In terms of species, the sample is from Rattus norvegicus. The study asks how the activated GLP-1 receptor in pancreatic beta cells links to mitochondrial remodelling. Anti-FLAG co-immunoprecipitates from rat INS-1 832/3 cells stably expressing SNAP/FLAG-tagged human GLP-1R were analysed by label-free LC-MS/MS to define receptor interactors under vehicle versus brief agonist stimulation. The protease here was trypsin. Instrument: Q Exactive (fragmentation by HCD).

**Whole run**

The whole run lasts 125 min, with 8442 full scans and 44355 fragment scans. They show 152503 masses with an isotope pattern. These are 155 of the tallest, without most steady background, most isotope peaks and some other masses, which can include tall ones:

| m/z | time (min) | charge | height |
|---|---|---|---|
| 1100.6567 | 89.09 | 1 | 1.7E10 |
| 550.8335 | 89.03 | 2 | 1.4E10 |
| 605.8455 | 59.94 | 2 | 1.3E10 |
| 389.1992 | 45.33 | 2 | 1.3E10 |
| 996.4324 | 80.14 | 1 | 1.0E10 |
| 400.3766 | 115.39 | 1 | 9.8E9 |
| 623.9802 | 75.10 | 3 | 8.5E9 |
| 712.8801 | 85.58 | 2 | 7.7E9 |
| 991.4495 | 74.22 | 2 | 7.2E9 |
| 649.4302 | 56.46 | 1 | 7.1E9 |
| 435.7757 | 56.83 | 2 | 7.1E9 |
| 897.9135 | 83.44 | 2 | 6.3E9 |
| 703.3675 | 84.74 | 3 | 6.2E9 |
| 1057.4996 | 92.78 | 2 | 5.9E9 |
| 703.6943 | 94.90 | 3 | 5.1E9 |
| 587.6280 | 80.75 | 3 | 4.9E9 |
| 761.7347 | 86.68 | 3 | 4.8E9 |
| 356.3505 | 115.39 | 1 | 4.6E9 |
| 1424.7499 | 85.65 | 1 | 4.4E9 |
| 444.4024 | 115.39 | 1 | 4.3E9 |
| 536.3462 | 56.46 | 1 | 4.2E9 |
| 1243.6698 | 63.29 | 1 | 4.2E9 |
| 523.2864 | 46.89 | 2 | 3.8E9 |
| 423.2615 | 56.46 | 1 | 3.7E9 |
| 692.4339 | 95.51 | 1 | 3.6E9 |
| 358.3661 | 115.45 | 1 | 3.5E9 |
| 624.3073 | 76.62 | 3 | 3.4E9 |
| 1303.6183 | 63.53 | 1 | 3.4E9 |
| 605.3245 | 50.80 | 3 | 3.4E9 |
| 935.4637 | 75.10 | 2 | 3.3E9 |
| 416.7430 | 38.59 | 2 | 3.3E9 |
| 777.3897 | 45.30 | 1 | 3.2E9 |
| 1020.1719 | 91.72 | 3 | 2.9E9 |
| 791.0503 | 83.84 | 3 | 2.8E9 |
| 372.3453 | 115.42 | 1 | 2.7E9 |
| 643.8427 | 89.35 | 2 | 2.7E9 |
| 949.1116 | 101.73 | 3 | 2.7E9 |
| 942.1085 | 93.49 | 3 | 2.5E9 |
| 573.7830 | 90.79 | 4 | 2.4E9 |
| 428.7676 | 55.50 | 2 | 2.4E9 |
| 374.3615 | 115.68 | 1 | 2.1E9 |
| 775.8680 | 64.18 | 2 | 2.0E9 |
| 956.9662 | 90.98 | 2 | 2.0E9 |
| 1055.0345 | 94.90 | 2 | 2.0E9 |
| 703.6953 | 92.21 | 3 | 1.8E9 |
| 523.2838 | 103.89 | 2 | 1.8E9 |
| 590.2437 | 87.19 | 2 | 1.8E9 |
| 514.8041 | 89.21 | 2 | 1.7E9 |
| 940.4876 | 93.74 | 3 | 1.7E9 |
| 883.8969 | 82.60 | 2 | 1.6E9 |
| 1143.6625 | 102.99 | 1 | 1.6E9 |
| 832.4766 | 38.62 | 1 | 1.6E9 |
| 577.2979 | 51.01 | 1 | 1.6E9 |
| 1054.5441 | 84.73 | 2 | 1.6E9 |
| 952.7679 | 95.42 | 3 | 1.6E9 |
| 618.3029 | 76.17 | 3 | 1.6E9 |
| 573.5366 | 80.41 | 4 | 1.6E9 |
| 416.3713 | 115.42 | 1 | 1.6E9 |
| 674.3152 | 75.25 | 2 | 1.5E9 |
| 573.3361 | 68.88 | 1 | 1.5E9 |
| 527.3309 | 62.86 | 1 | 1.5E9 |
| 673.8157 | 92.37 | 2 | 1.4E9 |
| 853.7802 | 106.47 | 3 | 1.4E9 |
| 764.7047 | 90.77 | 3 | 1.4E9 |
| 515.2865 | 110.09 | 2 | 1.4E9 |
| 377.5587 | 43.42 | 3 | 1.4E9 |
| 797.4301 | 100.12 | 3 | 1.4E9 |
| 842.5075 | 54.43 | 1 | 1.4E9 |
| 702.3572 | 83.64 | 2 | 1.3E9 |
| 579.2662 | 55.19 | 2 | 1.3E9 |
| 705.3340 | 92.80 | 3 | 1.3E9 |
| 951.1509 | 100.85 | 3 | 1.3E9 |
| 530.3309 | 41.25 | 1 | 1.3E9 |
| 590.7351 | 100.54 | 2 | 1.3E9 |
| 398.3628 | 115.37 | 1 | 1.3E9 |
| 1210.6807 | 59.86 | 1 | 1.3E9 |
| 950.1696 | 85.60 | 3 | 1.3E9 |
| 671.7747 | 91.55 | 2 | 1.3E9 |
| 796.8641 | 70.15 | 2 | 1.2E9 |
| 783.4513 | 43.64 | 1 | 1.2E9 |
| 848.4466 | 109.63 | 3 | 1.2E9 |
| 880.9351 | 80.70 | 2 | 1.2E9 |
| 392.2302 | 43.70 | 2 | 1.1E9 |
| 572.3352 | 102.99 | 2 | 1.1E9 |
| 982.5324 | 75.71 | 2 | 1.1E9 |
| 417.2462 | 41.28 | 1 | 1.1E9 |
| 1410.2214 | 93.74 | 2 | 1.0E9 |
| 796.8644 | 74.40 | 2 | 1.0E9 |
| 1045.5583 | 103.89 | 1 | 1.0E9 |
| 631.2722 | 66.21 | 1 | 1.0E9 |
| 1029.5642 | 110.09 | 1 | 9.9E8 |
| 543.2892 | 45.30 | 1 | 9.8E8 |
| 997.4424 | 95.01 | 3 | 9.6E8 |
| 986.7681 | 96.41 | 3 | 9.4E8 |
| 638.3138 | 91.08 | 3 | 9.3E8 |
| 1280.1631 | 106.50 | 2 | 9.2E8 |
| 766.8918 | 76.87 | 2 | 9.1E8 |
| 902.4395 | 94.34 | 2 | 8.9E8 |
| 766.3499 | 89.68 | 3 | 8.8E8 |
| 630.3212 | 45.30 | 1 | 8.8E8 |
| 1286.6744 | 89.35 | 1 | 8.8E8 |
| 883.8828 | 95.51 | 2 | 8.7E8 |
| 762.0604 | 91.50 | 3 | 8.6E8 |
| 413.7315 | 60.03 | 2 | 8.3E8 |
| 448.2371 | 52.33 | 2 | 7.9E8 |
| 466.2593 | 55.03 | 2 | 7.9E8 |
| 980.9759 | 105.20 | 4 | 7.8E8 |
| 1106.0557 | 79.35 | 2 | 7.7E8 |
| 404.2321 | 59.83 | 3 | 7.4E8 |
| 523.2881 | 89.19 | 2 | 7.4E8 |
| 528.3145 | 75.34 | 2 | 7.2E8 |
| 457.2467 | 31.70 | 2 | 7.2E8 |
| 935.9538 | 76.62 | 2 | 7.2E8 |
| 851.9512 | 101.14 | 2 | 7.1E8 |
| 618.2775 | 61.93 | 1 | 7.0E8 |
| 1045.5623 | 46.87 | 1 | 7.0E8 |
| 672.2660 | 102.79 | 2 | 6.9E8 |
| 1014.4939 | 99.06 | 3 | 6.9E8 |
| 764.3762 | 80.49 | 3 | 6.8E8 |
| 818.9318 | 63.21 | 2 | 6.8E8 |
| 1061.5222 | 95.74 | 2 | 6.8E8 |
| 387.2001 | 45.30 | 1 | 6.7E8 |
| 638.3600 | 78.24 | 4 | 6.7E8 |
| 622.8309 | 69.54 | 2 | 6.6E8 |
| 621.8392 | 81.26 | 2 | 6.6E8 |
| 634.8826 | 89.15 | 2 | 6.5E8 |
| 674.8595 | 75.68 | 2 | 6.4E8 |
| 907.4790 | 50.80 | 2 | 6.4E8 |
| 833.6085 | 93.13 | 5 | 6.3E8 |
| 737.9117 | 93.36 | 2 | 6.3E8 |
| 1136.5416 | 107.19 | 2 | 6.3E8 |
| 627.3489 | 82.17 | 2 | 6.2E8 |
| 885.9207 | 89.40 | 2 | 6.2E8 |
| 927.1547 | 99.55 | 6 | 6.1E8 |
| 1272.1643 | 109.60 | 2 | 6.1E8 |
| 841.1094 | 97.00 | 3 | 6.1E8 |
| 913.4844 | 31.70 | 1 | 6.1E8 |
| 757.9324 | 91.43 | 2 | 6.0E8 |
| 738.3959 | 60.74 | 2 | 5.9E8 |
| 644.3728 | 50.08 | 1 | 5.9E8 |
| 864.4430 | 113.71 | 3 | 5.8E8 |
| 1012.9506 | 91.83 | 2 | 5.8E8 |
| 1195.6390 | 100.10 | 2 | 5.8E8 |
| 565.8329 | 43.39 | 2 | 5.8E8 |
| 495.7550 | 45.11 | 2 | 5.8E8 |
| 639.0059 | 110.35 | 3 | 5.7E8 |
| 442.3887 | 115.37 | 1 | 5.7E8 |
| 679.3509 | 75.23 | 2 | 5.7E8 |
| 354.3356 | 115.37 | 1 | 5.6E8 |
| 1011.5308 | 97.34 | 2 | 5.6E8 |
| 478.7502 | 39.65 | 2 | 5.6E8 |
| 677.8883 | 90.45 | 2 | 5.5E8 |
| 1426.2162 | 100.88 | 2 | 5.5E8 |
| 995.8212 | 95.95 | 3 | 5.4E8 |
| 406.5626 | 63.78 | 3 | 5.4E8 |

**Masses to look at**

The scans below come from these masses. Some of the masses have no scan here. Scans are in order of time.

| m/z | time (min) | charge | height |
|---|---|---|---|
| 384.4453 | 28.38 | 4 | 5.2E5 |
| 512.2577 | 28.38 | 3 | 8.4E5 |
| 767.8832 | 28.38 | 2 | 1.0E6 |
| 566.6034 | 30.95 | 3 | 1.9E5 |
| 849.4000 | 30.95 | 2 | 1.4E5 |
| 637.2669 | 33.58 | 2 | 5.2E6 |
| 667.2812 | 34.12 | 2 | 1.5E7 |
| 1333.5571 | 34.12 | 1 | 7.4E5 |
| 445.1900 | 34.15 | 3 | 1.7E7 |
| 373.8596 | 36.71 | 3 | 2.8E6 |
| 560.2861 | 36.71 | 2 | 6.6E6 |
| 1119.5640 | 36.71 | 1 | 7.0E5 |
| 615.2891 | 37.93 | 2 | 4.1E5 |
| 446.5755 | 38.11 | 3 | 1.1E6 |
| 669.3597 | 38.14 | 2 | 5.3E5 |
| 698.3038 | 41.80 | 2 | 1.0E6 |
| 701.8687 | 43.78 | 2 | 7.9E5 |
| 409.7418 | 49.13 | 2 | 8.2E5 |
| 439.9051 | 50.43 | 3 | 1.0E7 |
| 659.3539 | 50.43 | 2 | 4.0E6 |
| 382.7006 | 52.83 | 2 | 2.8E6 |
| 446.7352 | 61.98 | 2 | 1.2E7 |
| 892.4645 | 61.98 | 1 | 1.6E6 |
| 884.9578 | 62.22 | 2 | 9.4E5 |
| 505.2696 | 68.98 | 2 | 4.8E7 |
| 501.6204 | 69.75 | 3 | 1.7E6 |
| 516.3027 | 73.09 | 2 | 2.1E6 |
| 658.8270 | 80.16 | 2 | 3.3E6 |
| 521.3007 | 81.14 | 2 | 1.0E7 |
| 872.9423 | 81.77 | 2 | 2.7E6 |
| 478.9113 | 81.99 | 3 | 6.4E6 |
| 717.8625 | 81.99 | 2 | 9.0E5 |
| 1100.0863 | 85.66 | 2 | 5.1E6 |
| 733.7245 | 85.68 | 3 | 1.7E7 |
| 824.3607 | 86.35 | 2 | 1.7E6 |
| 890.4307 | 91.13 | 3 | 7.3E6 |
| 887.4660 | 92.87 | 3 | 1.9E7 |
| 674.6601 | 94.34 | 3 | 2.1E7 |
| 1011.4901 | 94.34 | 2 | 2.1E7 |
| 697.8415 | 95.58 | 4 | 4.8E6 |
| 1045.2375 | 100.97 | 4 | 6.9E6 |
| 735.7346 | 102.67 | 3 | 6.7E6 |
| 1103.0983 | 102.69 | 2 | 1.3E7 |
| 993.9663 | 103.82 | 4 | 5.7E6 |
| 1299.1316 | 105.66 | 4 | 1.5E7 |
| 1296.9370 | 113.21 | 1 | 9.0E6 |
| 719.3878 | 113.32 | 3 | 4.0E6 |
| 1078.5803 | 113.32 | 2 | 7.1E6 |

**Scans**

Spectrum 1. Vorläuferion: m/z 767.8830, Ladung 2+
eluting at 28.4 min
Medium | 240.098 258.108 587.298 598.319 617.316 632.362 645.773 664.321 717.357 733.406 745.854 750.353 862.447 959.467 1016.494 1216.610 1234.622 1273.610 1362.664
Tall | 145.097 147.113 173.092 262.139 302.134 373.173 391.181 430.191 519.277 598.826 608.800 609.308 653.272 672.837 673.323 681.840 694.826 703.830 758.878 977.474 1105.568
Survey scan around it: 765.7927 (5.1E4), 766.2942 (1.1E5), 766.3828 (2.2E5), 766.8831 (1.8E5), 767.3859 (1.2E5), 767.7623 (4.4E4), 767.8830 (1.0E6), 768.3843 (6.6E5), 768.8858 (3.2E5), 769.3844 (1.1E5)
Putative peptide: TAEQKDETLKEDK
Assignment confidence: firm
Alternatives: -
Explained peaks:
  145.10 a2
  147.11 y1
  173.09 b2
  240.10 EQ-H2O internal
  258.11 EQ internal
  262.14 y2
  302.13 b3
  373.17 y3-H2O
  391.18 y3
  430.19 b4
  519.28 y4
  608.80 y10-NH3²⁺
  617.32 y10²⁺
  632.36 y5
  672.84 y11-H2O²⁺
  673.32 b6
  681.84 y11²⁺
  694.83 b12²⁺
  717.36 y12²⁺
  733.41 y6
  758.88 p-H2O²⁺
  862.45 y7
  959.47 y8-H2O
  977.47 y8
  1016.49 b9
  1105.57 y9
  1216.61 y10-NH3
  1273.61 b11
  1362.66 y11

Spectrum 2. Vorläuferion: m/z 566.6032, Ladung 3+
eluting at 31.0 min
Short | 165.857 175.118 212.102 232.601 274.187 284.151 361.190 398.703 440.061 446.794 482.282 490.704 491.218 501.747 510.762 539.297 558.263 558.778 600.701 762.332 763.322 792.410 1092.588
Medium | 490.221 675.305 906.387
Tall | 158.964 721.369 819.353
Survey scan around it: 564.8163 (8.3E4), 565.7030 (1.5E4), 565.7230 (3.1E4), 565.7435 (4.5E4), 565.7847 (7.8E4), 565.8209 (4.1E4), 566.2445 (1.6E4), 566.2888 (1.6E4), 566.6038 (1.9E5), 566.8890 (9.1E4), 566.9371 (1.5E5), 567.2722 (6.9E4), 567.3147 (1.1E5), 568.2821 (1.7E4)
Putative peptide: RGPGAAGPGASGSGQGEER
Assignment confidence: good
Alternatives: -
Explained peaks:
  175.12 y1
  212.10 GPG internal
  284.15 b7²⁺
  361.19 b9²⁺
  490.22 y4
  675.31 y6
  721.37 b9
  762.33 y7
  792.41 b10
  819.35 y8
  906.39 y9

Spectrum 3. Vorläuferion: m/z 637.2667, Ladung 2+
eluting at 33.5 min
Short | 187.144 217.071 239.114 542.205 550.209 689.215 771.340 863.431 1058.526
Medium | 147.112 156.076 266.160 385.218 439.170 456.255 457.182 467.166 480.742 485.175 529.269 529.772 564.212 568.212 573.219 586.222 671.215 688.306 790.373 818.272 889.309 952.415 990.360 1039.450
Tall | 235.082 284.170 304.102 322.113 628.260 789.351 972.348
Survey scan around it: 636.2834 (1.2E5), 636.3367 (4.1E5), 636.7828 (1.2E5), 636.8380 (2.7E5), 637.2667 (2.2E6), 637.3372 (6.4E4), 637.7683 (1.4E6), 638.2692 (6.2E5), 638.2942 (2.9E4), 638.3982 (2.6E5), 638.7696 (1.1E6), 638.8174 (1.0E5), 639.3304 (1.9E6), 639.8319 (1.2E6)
Putative peptide: HN[Ammonia-loss]SYTCEATHK
Assignment confidence: fair
Alternatives: -
Explained peaks:
  147.11 y1
  217.07 b2-H2O
  235.08 b2
  239.11 TH internal
  266.16 y2-H2O
  284.17 y2
  304.10 b3-H2O
  322.11 b3
  385.22 y3
  456.26 y4
  457.18 a4
  467.17 b4-H2O
  485.18 b4
  564.21 b10²⁺
  568.21 b5-H2O
  586.22 b5
  628.26 p-H2O²⁺
  671.22 b6-H2O
  688.31 y6
  771.34 y7-H2O
  789.35 y7
  818.27 b7
  889.31 b8
  952.42 y8
  972.35 b9-H2O
  990.36 b9
  1039.45 y9

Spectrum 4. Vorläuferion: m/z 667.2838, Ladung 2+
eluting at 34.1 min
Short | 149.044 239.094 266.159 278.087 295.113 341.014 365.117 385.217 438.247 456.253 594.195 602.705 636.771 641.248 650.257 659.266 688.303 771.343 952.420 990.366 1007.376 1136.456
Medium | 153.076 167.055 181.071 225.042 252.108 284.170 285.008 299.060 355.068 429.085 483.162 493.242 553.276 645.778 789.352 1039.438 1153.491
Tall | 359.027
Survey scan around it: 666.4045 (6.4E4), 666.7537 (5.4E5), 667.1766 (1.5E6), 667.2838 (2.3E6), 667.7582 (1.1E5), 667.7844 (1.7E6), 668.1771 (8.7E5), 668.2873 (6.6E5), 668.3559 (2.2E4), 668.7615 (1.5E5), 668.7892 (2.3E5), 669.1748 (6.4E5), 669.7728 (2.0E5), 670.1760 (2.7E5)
Putative peptide: [Carbamyl]-HNSYTCEATHK
Assignment confidence: good
Alternatives: -
Explained peaks:
  153.08 a1
  181.07 b1
  266.16 y2-H2O
  278.09 b2-NH3
  284.17 y2
  295.11 b2
  365.12 b3-NH3
  385.22 y3
  438.25 y4-H2O
  456.25 y4
  688.30 y6
  771.34 y7-H2O
  789.35 y7
  952.42 y8
  1039.44 y9
  1136.46 y10-NH3
  1153.49 y10

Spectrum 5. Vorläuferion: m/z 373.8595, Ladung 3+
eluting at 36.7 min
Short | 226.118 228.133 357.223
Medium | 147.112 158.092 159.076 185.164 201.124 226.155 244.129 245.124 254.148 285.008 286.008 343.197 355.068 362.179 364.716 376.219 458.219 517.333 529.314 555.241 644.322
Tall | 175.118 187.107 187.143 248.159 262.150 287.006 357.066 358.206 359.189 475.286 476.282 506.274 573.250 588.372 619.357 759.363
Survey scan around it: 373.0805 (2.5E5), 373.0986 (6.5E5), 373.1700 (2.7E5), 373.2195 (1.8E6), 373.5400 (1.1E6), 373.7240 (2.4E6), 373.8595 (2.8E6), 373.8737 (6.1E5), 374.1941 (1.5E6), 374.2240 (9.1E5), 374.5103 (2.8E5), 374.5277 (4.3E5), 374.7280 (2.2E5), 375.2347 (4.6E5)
Putative peptide: KDVDDATLSR
Assignment confidence: firm
Alternatives: -
Explained peaks:
  158.09 y1-NH3
  175.12 y1
  226.12 b2-H2O
  244.13 b2
  245.12 y2-NH3
  262.15 y2
  343.20 b3
  357.22 y3-H2O
  358.21 y3-NH3
  458.22 b4
  476.28 y4
  555.24 b5-H2O
  573.25 b5
  759.36 y7-H2O

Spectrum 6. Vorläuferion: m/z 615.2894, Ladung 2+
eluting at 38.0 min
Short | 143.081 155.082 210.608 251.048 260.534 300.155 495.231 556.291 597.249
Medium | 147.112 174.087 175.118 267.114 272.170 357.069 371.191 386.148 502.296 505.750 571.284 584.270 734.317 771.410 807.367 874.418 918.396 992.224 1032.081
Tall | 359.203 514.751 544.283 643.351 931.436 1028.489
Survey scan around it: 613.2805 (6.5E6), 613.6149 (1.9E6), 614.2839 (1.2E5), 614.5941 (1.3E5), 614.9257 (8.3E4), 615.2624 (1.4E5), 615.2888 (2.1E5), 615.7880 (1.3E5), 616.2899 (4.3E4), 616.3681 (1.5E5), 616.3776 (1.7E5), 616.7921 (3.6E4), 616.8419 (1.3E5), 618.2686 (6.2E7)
Putative peptide: NSPGCQVASNPR
Assignment confidence: firm
Alternatives: -
Explained peaks:
  155.08 PG internal
  174.09 a2
  175.12 y1
  272.17 y2
  386.15 PGCQ internal
  505.75 y10-H2O²⁺
  514.75 y10²⁺
  544.28 y5
  643.35 y6
  771.41 y7
  874.42 y8
  931.44 y9
  1028.49 y10

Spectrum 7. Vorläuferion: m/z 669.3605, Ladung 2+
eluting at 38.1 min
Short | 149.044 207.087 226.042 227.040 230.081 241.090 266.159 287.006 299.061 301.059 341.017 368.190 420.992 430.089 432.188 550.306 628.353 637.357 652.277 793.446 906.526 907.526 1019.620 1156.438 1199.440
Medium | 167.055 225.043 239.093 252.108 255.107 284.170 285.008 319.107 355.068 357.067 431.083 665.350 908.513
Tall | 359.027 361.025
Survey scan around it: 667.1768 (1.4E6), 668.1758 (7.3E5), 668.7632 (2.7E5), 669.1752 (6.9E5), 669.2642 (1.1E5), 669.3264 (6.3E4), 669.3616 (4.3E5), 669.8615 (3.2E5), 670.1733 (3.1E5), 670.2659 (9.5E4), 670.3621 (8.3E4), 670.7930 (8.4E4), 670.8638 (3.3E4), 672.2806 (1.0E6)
Putative peptide: NGM[Oxidation]ILKPHFHK
Assignment confidence: good
Alternatives: -
Explained peaks:
  255.11 b3-CH4SO
  266.16 y2-H2O
  284.17 y2
  319.11 b3
  368.19 b4-CH4SO
  432.19 b4
  637.36 p-CH4SO²⁺
  665.35 y5
  793.45 y6
  906.53 y7
  1019.62 y8

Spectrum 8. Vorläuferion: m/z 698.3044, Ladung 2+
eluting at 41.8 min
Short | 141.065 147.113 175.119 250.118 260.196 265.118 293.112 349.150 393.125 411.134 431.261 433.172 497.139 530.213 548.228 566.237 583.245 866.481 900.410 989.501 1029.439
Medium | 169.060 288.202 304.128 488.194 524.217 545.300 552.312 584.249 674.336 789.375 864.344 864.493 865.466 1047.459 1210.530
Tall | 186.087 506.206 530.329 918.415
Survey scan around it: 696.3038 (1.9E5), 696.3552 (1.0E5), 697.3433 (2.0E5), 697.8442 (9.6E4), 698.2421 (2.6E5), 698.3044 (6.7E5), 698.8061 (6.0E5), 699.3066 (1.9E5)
Putative peptide: ANYEEDENGNIK
Assignment confidence: firm
Alternatives: -
Explained peaks:
  147.11 y1
  169.06 b2-NH3
  186.09 b2
  260.20 y2
  349.15 b3
  431.26 y4
  545.30 y5
  789.38 y7
  900.41 y8-H2O
  918.42 y8
  1029.44 y9-H2O
  1047.46 y9
  1210.53 y10

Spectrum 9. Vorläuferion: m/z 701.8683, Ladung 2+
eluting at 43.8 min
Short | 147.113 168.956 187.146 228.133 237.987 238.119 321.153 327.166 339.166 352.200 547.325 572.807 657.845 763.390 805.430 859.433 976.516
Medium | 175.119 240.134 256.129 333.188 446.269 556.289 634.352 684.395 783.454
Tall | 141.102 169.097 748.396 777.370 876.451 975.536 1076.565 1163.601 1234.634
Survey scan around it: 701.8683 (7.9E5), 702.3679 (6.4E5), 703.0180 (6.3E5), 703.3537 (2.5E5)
Putative peptide: APASTVQNSTISAR
Assignment confidence: firm
Alternatives: -
Explained peaks:
  141.10 a2
  169.10 b2
  175.12 y1
  228.13 VQ internal
  238.12 PAS-H2O internal
  240.13 b3
  256.13 PAS internal
  327.17 b4
  333.19 y3
  446.27 y4
  547.33 y5
  634.35 y6
  657.85 y13-NH3²⁺
  748.40 y7
  859.43 y8-NH3
  876.45 y8
  1076.57 y10
  1163.60 y11
  1234.63 y12

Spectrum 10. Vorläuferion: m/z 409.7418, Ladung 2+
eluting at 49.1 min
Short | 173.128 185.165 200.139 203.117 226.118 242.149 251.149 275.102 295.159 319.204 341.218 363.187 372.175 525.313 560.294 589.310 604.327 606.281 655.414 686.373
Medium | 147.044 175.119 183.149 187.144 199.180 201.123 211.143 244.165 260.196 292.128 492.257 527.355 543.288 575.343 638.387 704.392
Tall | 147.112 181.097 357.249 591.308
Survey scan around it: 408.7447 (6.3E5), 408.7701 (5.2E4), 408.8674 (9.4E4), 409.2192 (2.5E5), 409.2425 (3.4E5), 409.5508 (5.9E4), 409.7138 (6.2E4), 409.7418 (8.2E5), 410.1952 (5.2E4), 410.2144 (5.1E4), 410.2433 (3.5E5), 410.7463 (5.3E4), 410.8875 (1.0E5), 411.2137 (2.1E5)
Putative peptide: YQAVPLK
Assignment confidence: firm
Alternatives: -
Explained peaks:
  147.11 y1
  260.20 y2
  275.10 b2-NH3
  292.13 b2
  357.25 y3
  527.36 y5
  638.39 y6-NH3
  655.41 y6

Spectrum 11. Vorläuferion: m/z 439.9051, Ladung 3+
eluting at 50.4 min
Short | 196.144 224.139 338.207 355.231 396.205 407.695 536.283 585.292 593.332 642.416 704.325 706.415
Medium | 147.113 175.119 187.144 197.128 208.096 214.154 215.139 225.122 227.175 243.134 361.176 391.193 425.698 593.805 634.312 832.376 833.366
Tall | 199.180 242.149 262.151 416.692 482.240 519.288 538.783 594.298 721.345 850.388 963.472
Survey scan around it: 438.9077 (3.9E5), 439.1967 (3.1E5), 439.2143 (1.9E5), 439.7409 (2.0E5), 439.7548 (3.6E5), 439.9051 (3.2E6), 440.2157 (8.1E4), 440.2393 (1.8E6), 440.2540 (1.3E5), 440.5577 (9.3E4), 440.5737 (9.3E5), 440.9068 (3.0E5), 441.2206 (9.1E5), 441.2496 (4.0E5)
Putative peptide: LQLLESDKESR
Assignment confidence: firm
Alternatives: -
Explained peaks:
  175.12 y1
  199.18 LL-CO internal
  214.15 a2
  215.14 LE-CO internal
  224.14 b2-H2O
  225.12 b2-NH3
  227.18 LL internal
  242.15 b2
  243.13 LE internal
  262.15 y2
  338.21 b3-NH3
  355.23 b3
  361.18 y6²⁺
  391.19 y3
  416.69 y7-H2O²⁺
  425.70 y7²⁺
  482.24 y8²⁺
  519.29 y4
  538.78 y9²⁺
  593.81 y10-H2O²⁺
  594.30 y10-NH3²⁺
  634.31 y5
  704.33 y6-NH3
  721.35 y6
  832.38 y7-H2O
  833.37 y7-NH3
  850.39 y7
  963.47 y8

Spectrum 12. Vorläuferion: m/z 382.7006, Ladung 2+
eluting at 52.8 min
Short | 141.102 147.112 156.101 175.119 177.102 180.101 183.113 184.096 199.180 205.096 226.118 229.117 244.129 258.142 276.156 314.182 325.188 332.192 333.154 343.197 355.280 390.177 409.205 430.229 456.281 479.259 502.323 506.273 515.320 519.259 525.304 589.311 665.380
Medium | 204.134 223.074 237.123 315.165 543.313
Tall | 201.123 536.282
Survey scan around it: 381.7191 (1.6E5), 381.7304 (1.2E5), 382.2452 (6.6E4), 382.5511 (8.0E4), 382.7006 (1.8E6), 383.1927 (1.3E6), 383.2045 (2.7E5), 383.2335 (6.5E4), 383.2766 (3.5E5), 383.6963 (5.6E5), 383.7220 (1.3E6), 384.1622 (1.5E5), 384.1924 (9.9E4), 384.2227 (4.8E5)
Putative peptide: DLGFQGK
Assignment confidence: firm
Alternatives: -
Explained peaks:
  147.11 y1
  177.10 GF-CO internal
  201.12 a2
  204.13 y2
  205.10 GF internal
  229.12 b2
  258.14 a3
  314.18 y3-H2O
  315.17 y3-NH3
  325.19 y6²⁺
  332.19 y3
  333.15 GFQ internal
  390.18 GFQG internal
  479.26 y4
  519.26 y5-NH3
  536.28 y5

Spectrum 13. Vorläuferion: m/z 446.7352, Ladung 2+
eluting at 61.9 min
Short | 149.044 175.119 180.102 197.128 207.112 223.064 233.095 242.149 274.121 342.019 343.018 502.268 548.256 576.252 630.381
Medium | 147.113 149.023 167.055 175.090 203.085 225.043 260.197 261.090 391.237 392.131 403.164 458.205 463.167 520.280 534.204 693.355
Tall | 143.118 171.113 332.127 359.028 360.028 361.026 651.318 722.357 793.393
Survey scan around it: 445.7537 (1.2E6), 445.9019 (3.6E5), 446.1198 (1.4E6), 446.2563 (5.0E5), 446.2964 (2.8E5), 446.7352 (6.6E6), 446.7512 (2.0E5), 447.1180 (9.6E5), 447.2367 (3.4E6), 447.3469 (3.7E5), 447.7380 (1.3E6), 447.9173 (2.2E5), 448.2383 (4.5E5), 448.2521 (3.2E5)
Putative peptide: VAAMEMLK
Assignment confidence: firm
Alternatives: -
Explained peaks:
  143.12 a2
  147.11 y1
  171.11 b2
  175.09 AM-CO internal
  203.09 AM internal
  233.10 ME-CO internal
  242.15 b3
  260.20 y2
  261.09 ME internal
  274.12 AAM internal
  332.13 AME internal
  391.24 y3
  392.13 MEM internal
  403.16 AAME internal
  463.17 AMEM internal
  502.27 y4-H2O
  520.28 y4
  651.32 y5
  722.36 y6
  793.39 y7

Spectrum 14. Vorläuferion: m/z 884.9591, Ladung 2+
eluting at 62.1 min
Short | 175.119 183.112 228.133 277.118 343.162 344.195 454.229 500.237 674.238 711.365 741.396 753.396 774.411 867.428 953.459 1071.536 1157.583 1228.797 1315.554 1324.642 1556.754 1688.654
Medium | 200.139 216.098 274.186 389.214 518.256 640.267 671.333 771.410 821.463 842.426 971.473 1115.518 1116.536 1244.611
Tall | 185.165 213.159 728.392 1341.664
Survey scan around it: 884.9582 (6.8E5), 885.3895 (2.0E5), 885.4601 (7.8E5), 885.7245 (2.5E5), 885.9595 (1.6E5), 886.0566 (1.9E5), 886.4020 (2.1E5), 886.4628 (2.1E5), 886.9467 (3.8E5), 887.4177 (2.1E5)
Putative peptide: IVSQPSSVENPLENQK
Assignment confidence: firm
Alternatives: -
Explained peaks:
  185.17 a2
  213.16 b2
  216.10 SQ internal
  343.16 VEN internal
  389.21 y3
  454.23 ENPL internal
  500.24 PSSVE internal
  518.26 y4
  671.33 y12²⁺
  711.37 y6-NH3
  728.39 y6
  842.43 y7
  953.46 y8-H2O
  971.47 y8
  1157.58 y10
  1244.61 y11
  1324.64 y12-NH3
  1341.66 y12
  1556.75 y14

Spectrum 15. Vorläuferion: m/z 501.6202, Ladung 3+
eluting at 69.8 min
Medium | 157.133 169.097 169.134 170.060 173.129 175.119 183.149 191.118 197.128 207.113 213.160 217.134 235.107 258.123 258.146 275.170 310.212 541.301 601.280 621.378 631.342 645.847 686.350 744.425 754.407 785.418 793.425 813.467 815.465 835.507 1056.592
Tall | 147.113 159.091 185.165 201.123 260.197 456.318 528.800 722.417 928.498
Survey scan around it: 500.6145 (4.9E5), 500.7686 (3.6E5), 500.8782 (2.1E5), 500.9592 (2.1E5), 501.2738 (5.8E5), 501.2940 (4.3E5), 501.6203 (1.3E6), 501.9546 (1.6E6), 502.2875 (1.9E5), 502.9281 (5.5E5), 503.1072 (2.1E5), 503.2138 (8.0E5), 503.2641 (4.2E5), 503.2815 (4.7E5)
Putative peptide: LVAYKDDEIPVLK
Assignment confidence: firm
Alternatives: -
Explained peaks:
  147.11 y1
  185.17 a2
  213.16 b2
  260.20 y2
  310.21 IPV internal
  456.32 y4
  528.80 y9²⁺
  645.85 y11²⁺
  813.47 y7
  928.50 y8
  1056.59 y9

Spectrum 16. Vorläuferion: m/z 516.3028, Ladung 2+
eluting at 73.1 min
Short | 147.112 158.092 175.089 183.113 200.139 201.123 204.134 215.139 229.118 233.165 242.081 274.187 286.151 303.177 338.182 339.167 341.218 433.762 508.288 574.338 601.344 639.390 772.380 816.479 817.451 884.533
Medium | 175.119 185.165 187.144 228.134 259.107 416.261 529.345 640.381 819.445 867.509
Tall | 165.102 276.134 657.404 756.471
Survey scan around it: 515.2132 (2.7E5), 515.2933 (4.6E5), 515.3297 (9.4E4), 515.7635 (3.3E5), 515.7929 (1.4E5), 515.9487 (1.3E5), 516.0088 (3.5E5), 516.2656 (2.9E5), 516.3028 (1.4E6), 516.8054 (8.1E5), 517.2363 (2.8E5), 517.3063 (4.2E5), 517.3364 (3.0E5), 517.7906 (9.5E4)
Putative peptide: FQVQLLQR
Assignment confidence: firm
Alternatives: -
Explained peaks:
  158.09 y1-NH3
  175.12 y1
  200.14 QV-CO internal
  228.13 QV internal
  259.11 b2-NH3
  276.13 b2
  286.15 y2-NH3
  303.18 y2
  341.22 VQL internal
  416.26 y3
  529.35 y4
  640.38 y5-NH3
  657.40 y5
  756.47 y6
  867.51 y7-NH3
  884.53 y7

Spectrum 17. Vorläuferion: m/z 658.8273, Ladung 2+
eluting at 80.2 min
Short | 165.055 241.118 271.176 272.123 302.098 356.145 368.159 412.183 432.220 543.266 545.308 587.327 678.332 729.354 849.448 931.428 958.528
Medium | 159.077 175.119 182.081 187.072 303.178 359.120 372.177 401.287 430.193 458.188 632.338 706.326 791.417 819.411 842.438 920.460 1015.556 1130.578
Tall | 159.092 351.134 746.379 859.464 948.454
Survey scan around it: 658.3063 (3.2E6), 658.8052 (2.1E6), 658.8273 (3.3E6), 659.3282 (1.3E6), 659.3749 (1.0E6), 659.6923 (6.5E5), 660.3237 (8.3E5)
Putative peptide: DADGVLNSLEQR
Assignment confidence: firm
Alternatives: -
Explained peaks:
  159.08 a2
  175.12 y1
  187.07 b2
  272.12 DGV internal
  302.10 b3
  303.18 y2
  359.12 b4
  430.19 a5
  432.22 y3
  458.19 b5
  545.31 y4
  632.34 y5
  729.35 y6-NH3
  746.38 y6
  842.44 y7-NH3
  859.46 y7
  958.53 y8
  1015.56 y9
  1130.58 y10

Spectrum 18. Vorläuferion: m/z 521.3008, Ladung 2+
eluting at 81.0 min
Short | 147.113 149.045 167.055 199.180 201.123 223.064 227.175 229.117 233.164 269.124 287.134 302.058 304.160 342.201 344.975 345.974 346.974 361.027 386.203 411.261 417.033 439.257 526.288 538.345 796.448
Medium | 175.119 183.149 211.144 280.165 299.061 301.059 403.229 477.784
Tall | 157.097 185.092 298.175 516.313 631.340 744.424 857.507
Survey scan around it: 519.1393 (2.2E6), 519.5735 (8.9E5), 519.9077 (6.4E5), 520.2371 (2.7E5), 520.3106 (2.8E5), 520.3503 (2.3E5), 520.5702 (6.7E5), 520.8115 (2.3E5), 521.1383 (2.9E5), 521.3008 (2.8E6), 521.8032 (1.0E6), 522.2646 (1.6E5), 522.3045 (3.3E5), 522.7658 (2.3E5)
Putative peptide: SPLLDIVER
Assignment confidence: firm
Alternatives: -
Explained peaks:
  157.10 a2
  175.12 y1
  183.15 PL-CO internal
  185.09 b2
  199.18 LL-CO internal
  201.12 LD-CO internal
  211.14 PL internal
  227.18 LL internal
  229.12 LD internal
  280.17 b3-H2O
  287.13 y2-NH3
  298.18 b3
  304.16 y2
  342.20 LLD internal
  386.20 y3-NH3
  403.23 y3
  411.26 b4
  439.26 PLLD internal
  477.78 y8²⁺
  516.31 y4
  526.29 b5
  631.34 y5
  744.42 y6
  857.51 y7

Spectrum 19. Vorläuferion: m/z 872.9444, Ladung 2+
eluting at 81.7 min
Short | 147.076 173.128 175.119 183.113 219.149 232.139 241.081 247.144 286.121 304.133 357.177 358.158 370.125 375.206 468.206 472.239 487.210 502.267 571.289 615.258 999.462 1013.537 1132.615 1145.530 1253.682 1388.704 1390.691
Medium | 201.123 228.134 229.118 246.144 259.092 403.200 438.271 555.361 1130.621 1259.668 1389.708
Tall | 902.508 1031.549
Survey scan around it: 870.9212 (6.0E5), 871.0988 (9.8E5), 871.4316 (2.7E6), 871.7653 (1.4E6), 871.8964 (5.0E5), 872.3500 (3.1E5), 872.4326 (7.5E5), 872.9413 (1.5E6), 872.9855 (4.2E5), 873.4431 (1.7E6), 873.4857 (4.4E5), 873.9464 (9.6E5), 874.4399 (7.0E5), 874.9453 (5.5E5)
Putative peptide: GAVEEEVEPSYPILGR
Assignment confidence: firm
Alternatives: -
Explained peaks:
  175.12 y1
  201.12 VE-CO internal
  228.13 b3
  229.12 VE internal
  232.14 y2
  241.08 EE-H2O internal
  259.09 EE internal
  357.18 b4
  358.16 VEE internal
  468.21 b5-H2O
  555.36 y5
  615.26 b6
  902.51 y8
  1013.54 y9-H2O
  1031.55 y9
  1130.62 y10
  1259.67 y11
  1388.70 y12
  1389.71 y12+i

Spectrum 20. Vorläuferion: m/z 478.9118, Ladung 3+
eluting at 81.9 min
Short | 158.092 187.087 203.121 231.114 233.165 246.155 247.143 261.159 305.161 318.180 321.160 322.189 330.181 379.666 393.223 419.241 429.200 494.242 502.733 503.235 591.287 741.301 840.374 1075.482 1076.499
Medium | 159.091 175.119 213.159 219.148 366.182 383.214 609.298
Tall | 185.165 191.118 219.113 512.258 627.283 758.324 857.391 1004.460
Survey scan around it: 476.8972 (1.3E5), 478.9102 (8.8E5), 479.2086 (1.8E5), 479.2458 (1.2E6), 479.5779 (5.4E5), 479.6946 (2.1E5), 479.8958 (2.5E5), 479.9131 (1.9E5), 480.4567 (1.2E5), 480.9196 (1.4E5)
Putative peptide: VIFAFVMDEHAR
Assignment confidence: firm
Alternatives: -
Explained peaks:
  158.09 y1-NH3
  175.12 y1
  185.17 a2
  191.12 FA-CO internal
  203.12 VM-CO internal
  213.16 b2
  219.11 FA internal
  219.15 FV-CO internal
  231.11 VM internal
  233.17 IF-CO internal
  246.16 y2
  247.14 FV internal
  261.16 IF internal
  318.18 AFV internal
  366.18 FAF internal
  379.67 y6²⁺
  383.21 y3
  429.20 y7²⁺
  494.24 y4-H2O
  502.73 y8²⁺
  503.24 y8²⁺+i
  512.26 y4
  627.28 y5
  741.30 y6-NH3
  758.32 y6
  857.39 y7
  1004.46 y8

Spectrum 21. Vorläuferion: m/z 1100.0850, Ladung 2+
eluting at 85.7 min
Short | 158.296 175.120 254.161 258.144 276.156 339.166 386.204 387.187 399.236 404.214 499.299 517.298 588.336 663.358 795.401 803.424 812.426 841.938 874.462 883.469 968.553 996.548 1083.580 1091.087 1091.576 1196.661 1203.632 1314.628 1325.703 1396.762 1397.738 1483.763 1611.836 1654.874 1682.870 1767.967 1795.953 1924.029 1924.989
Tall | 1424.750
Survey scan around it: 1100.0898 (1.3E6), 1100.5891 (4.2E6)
Putative peptide: RLEGQVEALSLEASQALQEK
Assignment confidence: firm
Alternatives: -
Explained peaks:
  258.14 y2-H2O
  276.16 y2
  386.20 y3-H2O
  387.19 y3-NH3
  399.24 b3
  404.21 y3
  517.30 y4
  588.34 y5
  663.36 b12²⁺
  795.40 b7-NH3
  803.42 y7
  812.43 b7
  841.94 b16²⁺
  874.46 y8
  883.47 b8
  968.55 a9
  996.55 b9
  1083.58 b10
  1091.09 p-H2O²⁺
  1091.58 p-NH3²⁺
  1196.66 b11
  1203.63 y11
  1325.70 b12
  1483.76 b14
  1611.84 b15
  1654.87 a16
  1682.87 b16
  1767.97 a17
  1795.95 b17
  1924.03 b18

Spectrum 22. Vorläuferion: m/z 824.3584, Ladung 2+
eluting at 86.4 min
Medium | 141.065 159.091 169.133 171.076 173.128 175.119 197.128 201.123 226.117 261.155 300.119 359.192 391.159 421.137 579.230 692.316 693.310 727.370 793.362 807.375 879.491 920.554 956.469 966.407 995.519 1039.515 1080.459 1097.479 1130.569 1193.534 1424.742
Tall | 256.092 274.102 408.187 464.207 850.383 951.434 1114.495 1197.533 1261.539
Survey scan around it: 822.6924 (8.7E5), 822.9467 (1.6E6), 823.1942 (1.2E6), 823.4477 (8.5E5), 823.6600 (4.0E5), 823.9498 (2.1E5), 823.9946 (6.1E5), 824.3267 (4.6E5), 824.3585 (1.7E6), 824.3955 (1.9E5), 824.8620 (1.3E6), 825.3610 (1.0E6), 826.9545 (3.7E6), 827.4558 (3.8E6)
Putative peptide: GTDIM[Oxidation]YTGTLDCWR
Assignment confidence: firm
Alternatives: -
Explained peaks:
  141.07 b2-H2O
  159.09 Imm-W
  175.12 y1
  256.09 b3-H2O
  274.10 b3
  464.21 y3
  579.23 y4
  692.32 y5
  793.36 y6
  850.38 y7
  951.43 y8
  1097.48 y9-NH3
  1114.50 y9
  1197.53 y10-CH4SO
  1261.54 y10

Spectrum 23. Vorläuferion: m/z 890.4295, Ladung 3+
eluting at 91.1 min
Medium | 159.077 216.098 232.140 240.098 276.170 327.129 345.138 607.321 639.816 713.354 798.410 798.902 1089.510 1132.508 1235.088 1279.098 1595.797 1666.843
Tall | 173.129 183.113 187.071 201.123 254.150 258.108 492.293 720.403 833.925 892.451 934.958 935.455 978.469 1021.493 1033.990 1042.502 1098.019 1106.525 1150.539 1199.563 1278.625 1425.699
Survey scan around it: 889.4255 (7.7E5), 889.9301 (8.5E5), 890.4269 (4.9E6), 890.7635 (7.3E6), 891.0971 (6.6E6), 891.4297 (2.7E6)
Putative peptide: LSAGEQQSSDAGLFKEEGDLDFLGR
Assignment confidence: firm
Alternatives: -
Explained peaks:
  159.08 SA internal
  173.13 a2
  183.11 b2-H2O
  187.07 GE internal
  201.12 b2
  216.10 QS internal
  232.14 y2
  240.10 EQ-H2O internal
  254.15 b3-H2O
  258.11 EQ internal
  276.17 FK internal
  345.14 SAGE internal
  492.29 y4
  607.32 y5
  639.82 y11²⁺
  713.35 y12²⁺
  720.40 y6
  798.41 y14²⁺
  833.93 y15²⁺
  892.45 y8
  934.96 y17²⁺
  935.46 y17²⁺+i
  978.47 y18²⁺
  1021.49 y9
  1033.99 y19-NH3²⁺
  1042.50 y19²⁺
  1098.02 y20-NH3²⁺
  1106.53 y20²⁺
  1150.54 y10
  1199.56 y22²⁺
  1235.09 y23²⁺
  1278.63 y11
  1425.70 y12
  1595.80 y14
  1666.84 y15

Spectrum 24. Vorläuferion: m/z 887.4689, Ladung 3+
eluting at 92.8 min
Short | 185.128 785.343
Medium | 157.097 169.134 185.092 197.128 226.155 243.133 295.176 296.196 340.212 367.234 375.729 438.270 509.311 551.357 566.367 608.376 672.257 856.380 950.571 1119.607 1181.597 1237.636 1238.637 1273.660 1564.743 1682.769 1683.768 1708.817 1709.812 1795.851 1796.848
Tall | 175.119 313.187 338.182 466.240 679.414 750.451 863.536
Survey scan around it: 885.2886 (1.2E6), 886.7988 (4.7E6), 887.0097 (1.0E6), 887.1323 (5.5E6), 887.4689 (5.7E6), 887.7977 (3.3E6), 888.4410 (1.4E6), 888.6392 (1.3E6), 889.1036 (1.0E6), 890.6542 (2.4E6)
Putative peptide: SPKPVVAAISGSCLGGGLELAIACQYR
Assignment confidence: good
Alternatives: -
Explained peaks:
  157.10 b3²⁺
  169.13 PV-CO internal
  175.12 y1
  185.09 b2
  185.13 AI internal
  197.13 PV internal
  226.16 PK internal
  243.13 LE internal
  295.18 b3-H2O
  296.20 PVV internal
  313.19 b3
  338.18 y2
  340.21 b7²⁺
  367.23 PVVA internal
  375.73 b8²⁺
  438.27 PVVAA internal
  466.24 y3
  509.31 b5
  551.36 PVVAAI internal
  608.38 b6
  679.41 b7
  750.45 b8
  863.54 b9
  950.57 b10

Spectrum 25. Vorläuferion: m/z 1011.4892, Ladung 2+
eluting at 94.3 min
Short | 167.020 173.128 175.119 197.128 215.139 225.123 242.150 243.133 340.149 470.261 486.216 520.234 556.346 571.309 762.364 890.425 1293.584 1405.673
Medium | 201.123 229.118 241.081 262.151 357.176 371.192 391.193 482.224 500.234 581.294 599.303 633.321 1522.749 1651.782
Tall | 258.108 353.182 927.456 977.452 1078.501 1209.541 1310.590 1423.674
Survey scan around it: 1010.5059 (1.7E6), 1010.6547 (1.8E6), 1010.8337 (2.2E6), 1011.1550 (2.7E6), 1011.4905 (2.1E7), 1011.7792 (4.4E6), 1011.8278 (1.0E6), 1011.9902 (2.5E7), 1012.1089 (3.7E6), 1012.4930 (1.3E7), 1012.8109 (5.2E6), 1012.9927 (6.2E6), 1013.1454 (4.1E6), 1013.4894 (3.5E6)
Putative peptide: ELQEVITMTSQELEESR
Assignment confidence: firm
Alternatives: -
Explained peaks:
  175.12 y1
  201.12 EV-CO internal
  215.14 a2
  225.12 b2-H2O
  229.12 EV internal
  242.15 LQ internal
  243.13 b2
  258.11 QE internal
  262.15 y2
  353.18 b3-H2O
  357.18 QEV internal
  371.19 b3
  391.19 y3
  470.26 LQEV internal
  482.22 b4-H2O
  500.23 b4
  520.23 y4
  571.31 a5
  581.29 b5-H2O
  599.30 b5
  633.32 y5
  762.36 y6
  890.43 y7
  927.46 b8-NH3
  977.45 y8
  1078.50 y9
  1209.54 y10
  1310.59 y11
  1405.67 y12-H2O
  1423.67 y12
  1522.75 y13
  1651.78 y14

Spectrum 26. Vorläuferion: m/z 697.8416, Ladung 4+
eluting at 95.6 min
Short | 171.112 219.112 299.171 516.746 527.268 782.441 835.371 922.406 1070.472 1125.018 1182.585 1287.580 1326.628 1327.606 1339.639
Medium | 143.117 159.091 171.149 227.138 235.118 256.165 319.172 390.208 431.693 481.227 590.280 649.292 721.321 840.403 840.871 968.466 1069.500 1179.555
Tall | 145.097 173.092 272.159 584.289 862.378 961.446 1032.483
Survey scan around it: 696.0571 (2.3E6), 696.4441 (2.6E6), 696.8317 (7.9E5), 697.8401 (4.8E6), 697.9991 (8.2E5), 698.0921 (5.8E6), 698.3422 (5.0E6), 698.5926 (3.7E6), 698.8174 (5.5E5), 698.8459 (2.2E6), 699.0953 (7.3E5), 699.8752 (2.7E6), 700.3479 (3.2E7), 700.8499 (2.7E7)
Putative peptide: TAVVGIPHGLEDWSFFAVYDGHAGSR
Assignment confidence: good
Alternatives: -
Explained peaks:
  143.12 AV-CO internal
  145.10 a2
  159.09 Imm-W
  171.11 AV internal
  173.09 b2
  219.11 FA internal
  235.12 PH internal
  256.17 VVG internal
  272.16 b3
  319.17 y3
  390.21 y4
  431.69 y8²⁺
  481.23 y9²⁺
  516.75 y10²⁺
  527.27 y5
  584.29 y6
  590.28 y11²⁺
  649.29 PHGLED internal
  862.38 y8
  922.41 y16²⁺
  961.45 y9
  1032.48 y10
  1179.56 y11
  1326.63 y12

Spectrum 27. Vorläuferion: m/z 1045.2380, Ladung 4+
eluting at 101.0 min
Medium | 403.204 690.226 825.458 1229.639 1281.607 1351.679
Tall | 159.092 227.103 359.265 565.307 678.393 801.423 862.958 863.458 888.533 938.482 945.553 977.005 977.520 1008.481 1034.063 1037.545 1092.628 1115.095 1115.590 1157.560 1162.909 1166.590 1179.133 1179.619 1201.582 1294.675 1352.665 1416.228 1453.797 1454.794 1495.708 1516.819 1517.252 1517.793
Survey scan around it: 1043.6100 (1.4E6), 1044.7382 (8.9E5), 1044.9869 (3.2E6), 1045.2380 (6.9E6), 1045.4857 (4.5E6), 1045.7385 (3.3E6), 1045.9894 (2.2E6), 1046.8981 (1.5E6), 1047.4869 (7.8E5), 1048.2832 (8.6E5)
Putative peptide: LCCQEDPELDSDKDETGAYLIDRDPTYFGPILNYLR
Assignment confidence: good
Alternatives: -
Explained peaks:
  565.31 y4
  678.39 y5
  862.96 y14²⁺
  863.46 y14²⁺+i
  888.53 y7
  945.55 y8
  977.01 y16²⁺
  1092.63 y9
  1115.10 y18²⁺
  1115.59 y18²⁺+i
  1162.91 y30³⁺
  1179.13 y20²⁺
  1229.64 y21²⁺
  1351.68 y23²⁺
  1453.80 y12
  1454.79 y12+i

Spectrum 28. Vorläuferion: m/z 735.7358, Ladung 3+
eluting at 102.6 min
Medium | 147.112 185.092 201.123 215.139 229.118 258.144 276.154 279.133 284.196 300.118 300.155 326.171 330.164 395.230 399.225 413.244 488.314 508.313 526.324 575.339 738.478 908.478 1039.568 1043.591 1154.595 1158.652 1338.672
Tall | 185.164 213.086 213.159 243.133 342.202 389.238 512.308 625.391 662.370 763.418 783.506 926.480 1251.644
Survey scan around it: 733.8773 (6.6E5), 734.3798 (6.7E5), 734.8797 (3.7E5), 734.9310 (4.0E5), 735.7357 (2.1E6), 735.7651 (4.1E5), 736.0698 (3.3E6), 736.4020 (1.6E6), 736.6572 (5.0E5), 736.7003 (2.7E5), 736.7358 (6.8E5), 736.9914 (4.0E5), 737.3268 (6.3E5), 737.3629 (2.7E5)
Putative peptide: VIELGLLESPDIYTSSVLEK
Assignment confidence: firm
Alternatives: -
Explained peaks:
  147.11 y1
  185.09 SP internal
  185.16 a2
  201.12 DI-CO internal
  213.09 PD internal
  213.16 b2
  215.14 IE-CO internal
  229.12 DI internal
  243.13 IE internal
  258.14 y2-H2O
  276.15 y2
  284.20 LGL internal
  300.12 SPD internal
  300.16 ELG internal
  326.17 PDI internal
  330.16 LES internal
  342.20 b3
  389.24 y3
  512.31 b5
  575.34 y5
  625.39 b6
  662.37 y6
  738.48 b7
  763.42 y7
  908.48 y8-H2O
  926.48 y8
  1039.57 y9
  1154.60 y10
  1251.64 y11
  1338.67 y12

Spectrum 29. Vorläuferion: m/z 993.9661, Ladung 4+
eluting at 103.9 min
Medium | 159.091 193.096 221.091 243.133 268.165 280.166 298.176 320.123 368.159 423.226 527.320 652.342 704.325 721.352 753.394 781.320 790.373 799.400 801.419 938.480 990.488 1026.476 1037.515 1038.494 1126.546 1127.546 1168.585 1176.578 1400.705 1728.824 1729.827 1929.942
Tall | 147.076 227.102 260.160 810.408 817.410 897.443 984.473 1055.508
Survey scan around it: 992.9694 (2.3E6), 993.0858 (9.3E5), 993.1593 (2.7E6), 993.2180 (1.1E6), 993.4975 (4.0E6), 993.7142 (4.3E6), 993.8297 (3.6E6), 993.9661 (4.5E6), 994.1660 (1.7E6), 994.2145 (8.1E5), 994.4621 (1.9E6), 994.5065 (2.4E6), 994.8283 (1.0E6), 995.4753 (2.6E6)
Putative peptide: GFDFQWPQPDKPMFFYVTQGQEEIASSGTSYLNR at M+2
Assignment confidence: good
Alternatives: -
Explained peaks:
  159.09 Imm-W
  320.12 b3
  652.34 y5
  753.39 y6
  781.32 b6
  810.41 y7
  897.44 y8
  984.47 y9
  1037.52 y10-H2O
  1038.49 y10-NH3
  1055.51 y10
  1168.59 y11

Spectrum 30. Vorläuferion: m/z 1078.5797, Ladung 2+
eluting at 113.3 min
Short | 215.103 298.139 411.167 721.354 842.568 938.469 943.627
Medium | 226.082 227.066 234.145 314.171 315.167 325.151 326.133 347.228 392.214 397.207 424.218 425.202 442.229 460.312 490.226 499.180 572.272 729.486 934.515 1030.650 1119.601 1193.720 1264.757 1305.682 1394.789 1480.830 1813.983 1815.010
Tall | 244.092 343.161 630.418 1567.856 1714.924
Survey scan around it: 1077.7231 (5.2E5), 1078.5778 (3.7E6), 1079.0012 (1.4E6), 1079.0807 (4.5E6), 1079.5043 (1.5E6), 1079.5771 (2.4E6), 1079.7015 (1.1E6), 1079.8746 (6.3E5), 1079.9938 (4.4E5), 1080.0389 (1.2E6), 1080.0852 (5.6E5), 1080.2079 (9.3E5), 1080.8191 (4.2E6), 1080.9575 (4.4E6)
Putative peptide: QDVVFSSEAYSTLVGLLLSK
Assignment confidence: firm
Alternatives: -
Explained peaks:
  215.10 DV internal
  226.08 b2-H2O
  227.07 b2-NH3
  234.15 y2
  244.09 b2
  314.17 DVV internal
  315.17 a3
  325.15 b3-H2O
  326.13 b3-NH3
  343.16 b3
  347.23 y3
  424.22 b4-H2O
  425.20 b4-NH3
  442.23 b4
  460.31 y4
  572.27 b5-NH3
  630.42 y6
  729.49 y7
  842.57 y8
  943.63 y9
  1030.65 y10
  1193.72 y11
  1264.76 y12
  1480.83 y14
  1567.86 y15
  1714.92 y16
  1813.98 y17

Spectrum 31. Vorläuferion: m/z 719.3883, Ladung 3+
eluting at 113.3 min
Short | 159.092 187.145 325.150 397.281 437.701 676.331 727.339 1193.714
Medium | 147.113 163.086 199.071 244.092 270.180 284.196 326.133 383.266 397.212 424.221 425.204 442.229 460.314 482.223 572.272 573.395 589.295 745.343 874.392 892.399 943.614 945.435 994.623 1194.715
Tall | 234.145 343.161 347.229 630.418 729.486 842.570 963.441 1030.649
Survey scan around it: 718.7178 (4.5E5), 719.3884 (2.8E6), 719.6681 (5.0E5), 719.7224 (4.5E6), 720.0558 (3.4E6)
The same neutral mass as scan 30, at another charge and at about the same time. Recurring here: scan 30's y3, y4, y6, y7, y8, y9, y10 and y11.
Putative peptide: QDVVFSSEAYSTLVGLLLSK
Assignment confidence: firm
Alternatives: -
Explained peaks:
  147.11 y1
  234.15 y2
  244.09 b2
  270.18 LVG internal
  284.20 GLL internal
  325.15 b3-H2O
  326.13 b3-NH3
  343.16 b3
  347.23 y3
  383.27 LVGL internal
  397.28 GLLL internal
  424.22 b4-H2O
  425.20 b4-NH3
  442.23 b4
  460.31 y4
  572.27 b5-NH3
  573.40 y5
  589.30 b5
  630.42 y6
  676.33 b6
  729.49 y7
  842.57 y8
  874.39 b8-H2O
  892.40 b8
  943.61 y9
  945.44 b9-H2O
  963.44 b9
  1030.65 y10
  1193.71 y11
  1194.72 y11+i

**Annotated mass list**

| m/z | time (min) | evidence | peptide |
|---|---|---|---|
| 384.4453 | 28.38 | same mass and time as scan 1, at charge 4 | TAEQKDETLKEDK |
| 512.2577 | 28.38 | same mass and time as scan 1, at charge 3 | TAEQKDETLKEDK |
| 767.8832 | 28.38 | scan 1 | TAEQKDETLKEDK |
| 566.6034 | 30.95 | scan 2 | RGPGAAGPGASGSGQGEER |
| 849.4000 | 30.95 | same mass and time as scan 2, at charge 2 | RGPGAAGPGASGSGQGEER |
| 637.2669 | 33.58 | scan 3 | HN[Ammonia-loss]SYTCEATHK (uncertain) |
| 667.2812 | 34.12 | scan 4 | [Carbamyl]-HNSYTCEATHK |
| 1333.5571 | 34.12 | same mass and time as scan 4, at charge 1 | [Carbamyl]-HNSYTCEATHK |
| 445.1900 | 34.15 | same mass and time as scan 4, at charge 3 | [Carbamyl]-HNSYTCEATHK |
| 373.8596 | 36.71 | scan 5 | KDVDDATLSR |
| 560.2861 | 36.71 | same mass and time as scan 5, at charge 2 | KDVDDATLSR |
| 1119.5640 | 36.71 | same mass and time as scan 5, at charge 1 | KDVDDATLSR |
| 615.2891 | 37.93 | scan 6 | NSPGCQVASNPR |
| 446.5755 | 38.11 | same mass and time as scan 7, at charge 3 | NGM[Oxidation]ILKPHFHK |
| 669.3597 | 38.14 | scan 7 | NGM[Oxidation]ILKPHFHK |
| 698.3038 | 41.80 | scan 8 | ANYEEDENGNIK |
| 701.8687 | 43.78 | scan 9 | APASTVQNSTISAR |
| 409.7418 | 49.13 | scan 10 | YQAVPLK |
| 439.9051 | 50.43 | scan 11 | LQLLESDKESR |
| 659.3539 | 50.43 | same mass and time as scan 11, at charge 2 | LQLLESDKESR |
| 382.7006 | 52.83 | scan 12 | DLGFQGK |
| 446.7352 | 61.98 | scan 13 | VAAMEMLK |
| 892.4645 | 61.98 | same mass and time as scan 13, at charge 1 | VAAMEMLK |
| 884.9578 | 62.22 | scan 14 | IVSQPSSVENPLENQK |
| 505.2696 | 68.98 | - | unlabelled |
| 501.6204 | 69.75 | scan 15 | LVAYKDDEIPVLK |
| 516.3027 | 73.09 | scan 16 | FQVQLLQR |
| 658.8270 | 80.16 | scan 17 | DADGVLNSLEQR |
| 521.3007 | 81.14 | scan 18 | SPLLDIVER |
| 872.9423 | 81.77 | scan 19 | GAVEEEVEPSYPILGR |
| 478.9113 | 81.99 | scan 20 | VIFAFVMDEHAR |
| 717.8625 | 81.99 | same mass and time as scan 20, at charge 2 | VIFAFVMDEHAR |
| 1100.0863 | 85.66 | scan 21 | RLEGQVEALSLEASQALQEK |
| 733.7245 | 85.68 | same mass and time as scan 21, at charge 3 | RLEGQVEALSLEASQALQEK |
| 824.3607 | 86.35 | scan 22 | GTDIM[Oxidation]YTGTLDCWR |
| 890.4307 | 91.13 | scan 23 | LSAGEQQSSDAGLFKEEGDLDFLGR |
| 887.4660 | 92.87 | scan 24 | SPKPVVAAISGSCLGGGLELAIACQYR |
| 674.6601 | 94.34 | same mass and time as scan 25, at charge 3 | ELQEVITMTSQELEESR |
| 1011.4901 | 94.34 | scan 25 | ELQEVITMTSQELEESR |
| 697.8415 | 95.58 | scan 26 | TAVVGIPHGLEDWSFFAVYDGHAGSR |
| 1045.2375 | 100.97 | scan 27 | LCCQEDPELDSDKDETGAYLIDRDPTYFGPILNYLR |
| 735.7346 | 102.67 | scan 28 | VIELGLLESPDIYTSSVLEK |
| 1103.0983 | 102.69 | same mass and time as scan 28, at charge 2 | VIELGLLESPDIYTSSVLEK |
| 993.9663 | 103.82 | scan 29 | GFDFQWPQPDKPMFFYVTQGQEEIASSGTSYLNR at M+2 |
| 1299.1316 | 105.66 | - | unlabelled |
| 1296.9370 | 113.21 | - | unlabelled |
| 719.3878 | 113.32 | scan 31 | QDVVFSSEAYSTLVGLLLSK |
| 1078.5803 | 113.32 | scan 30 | QDVVFSSEAYSTLVGLLLSK |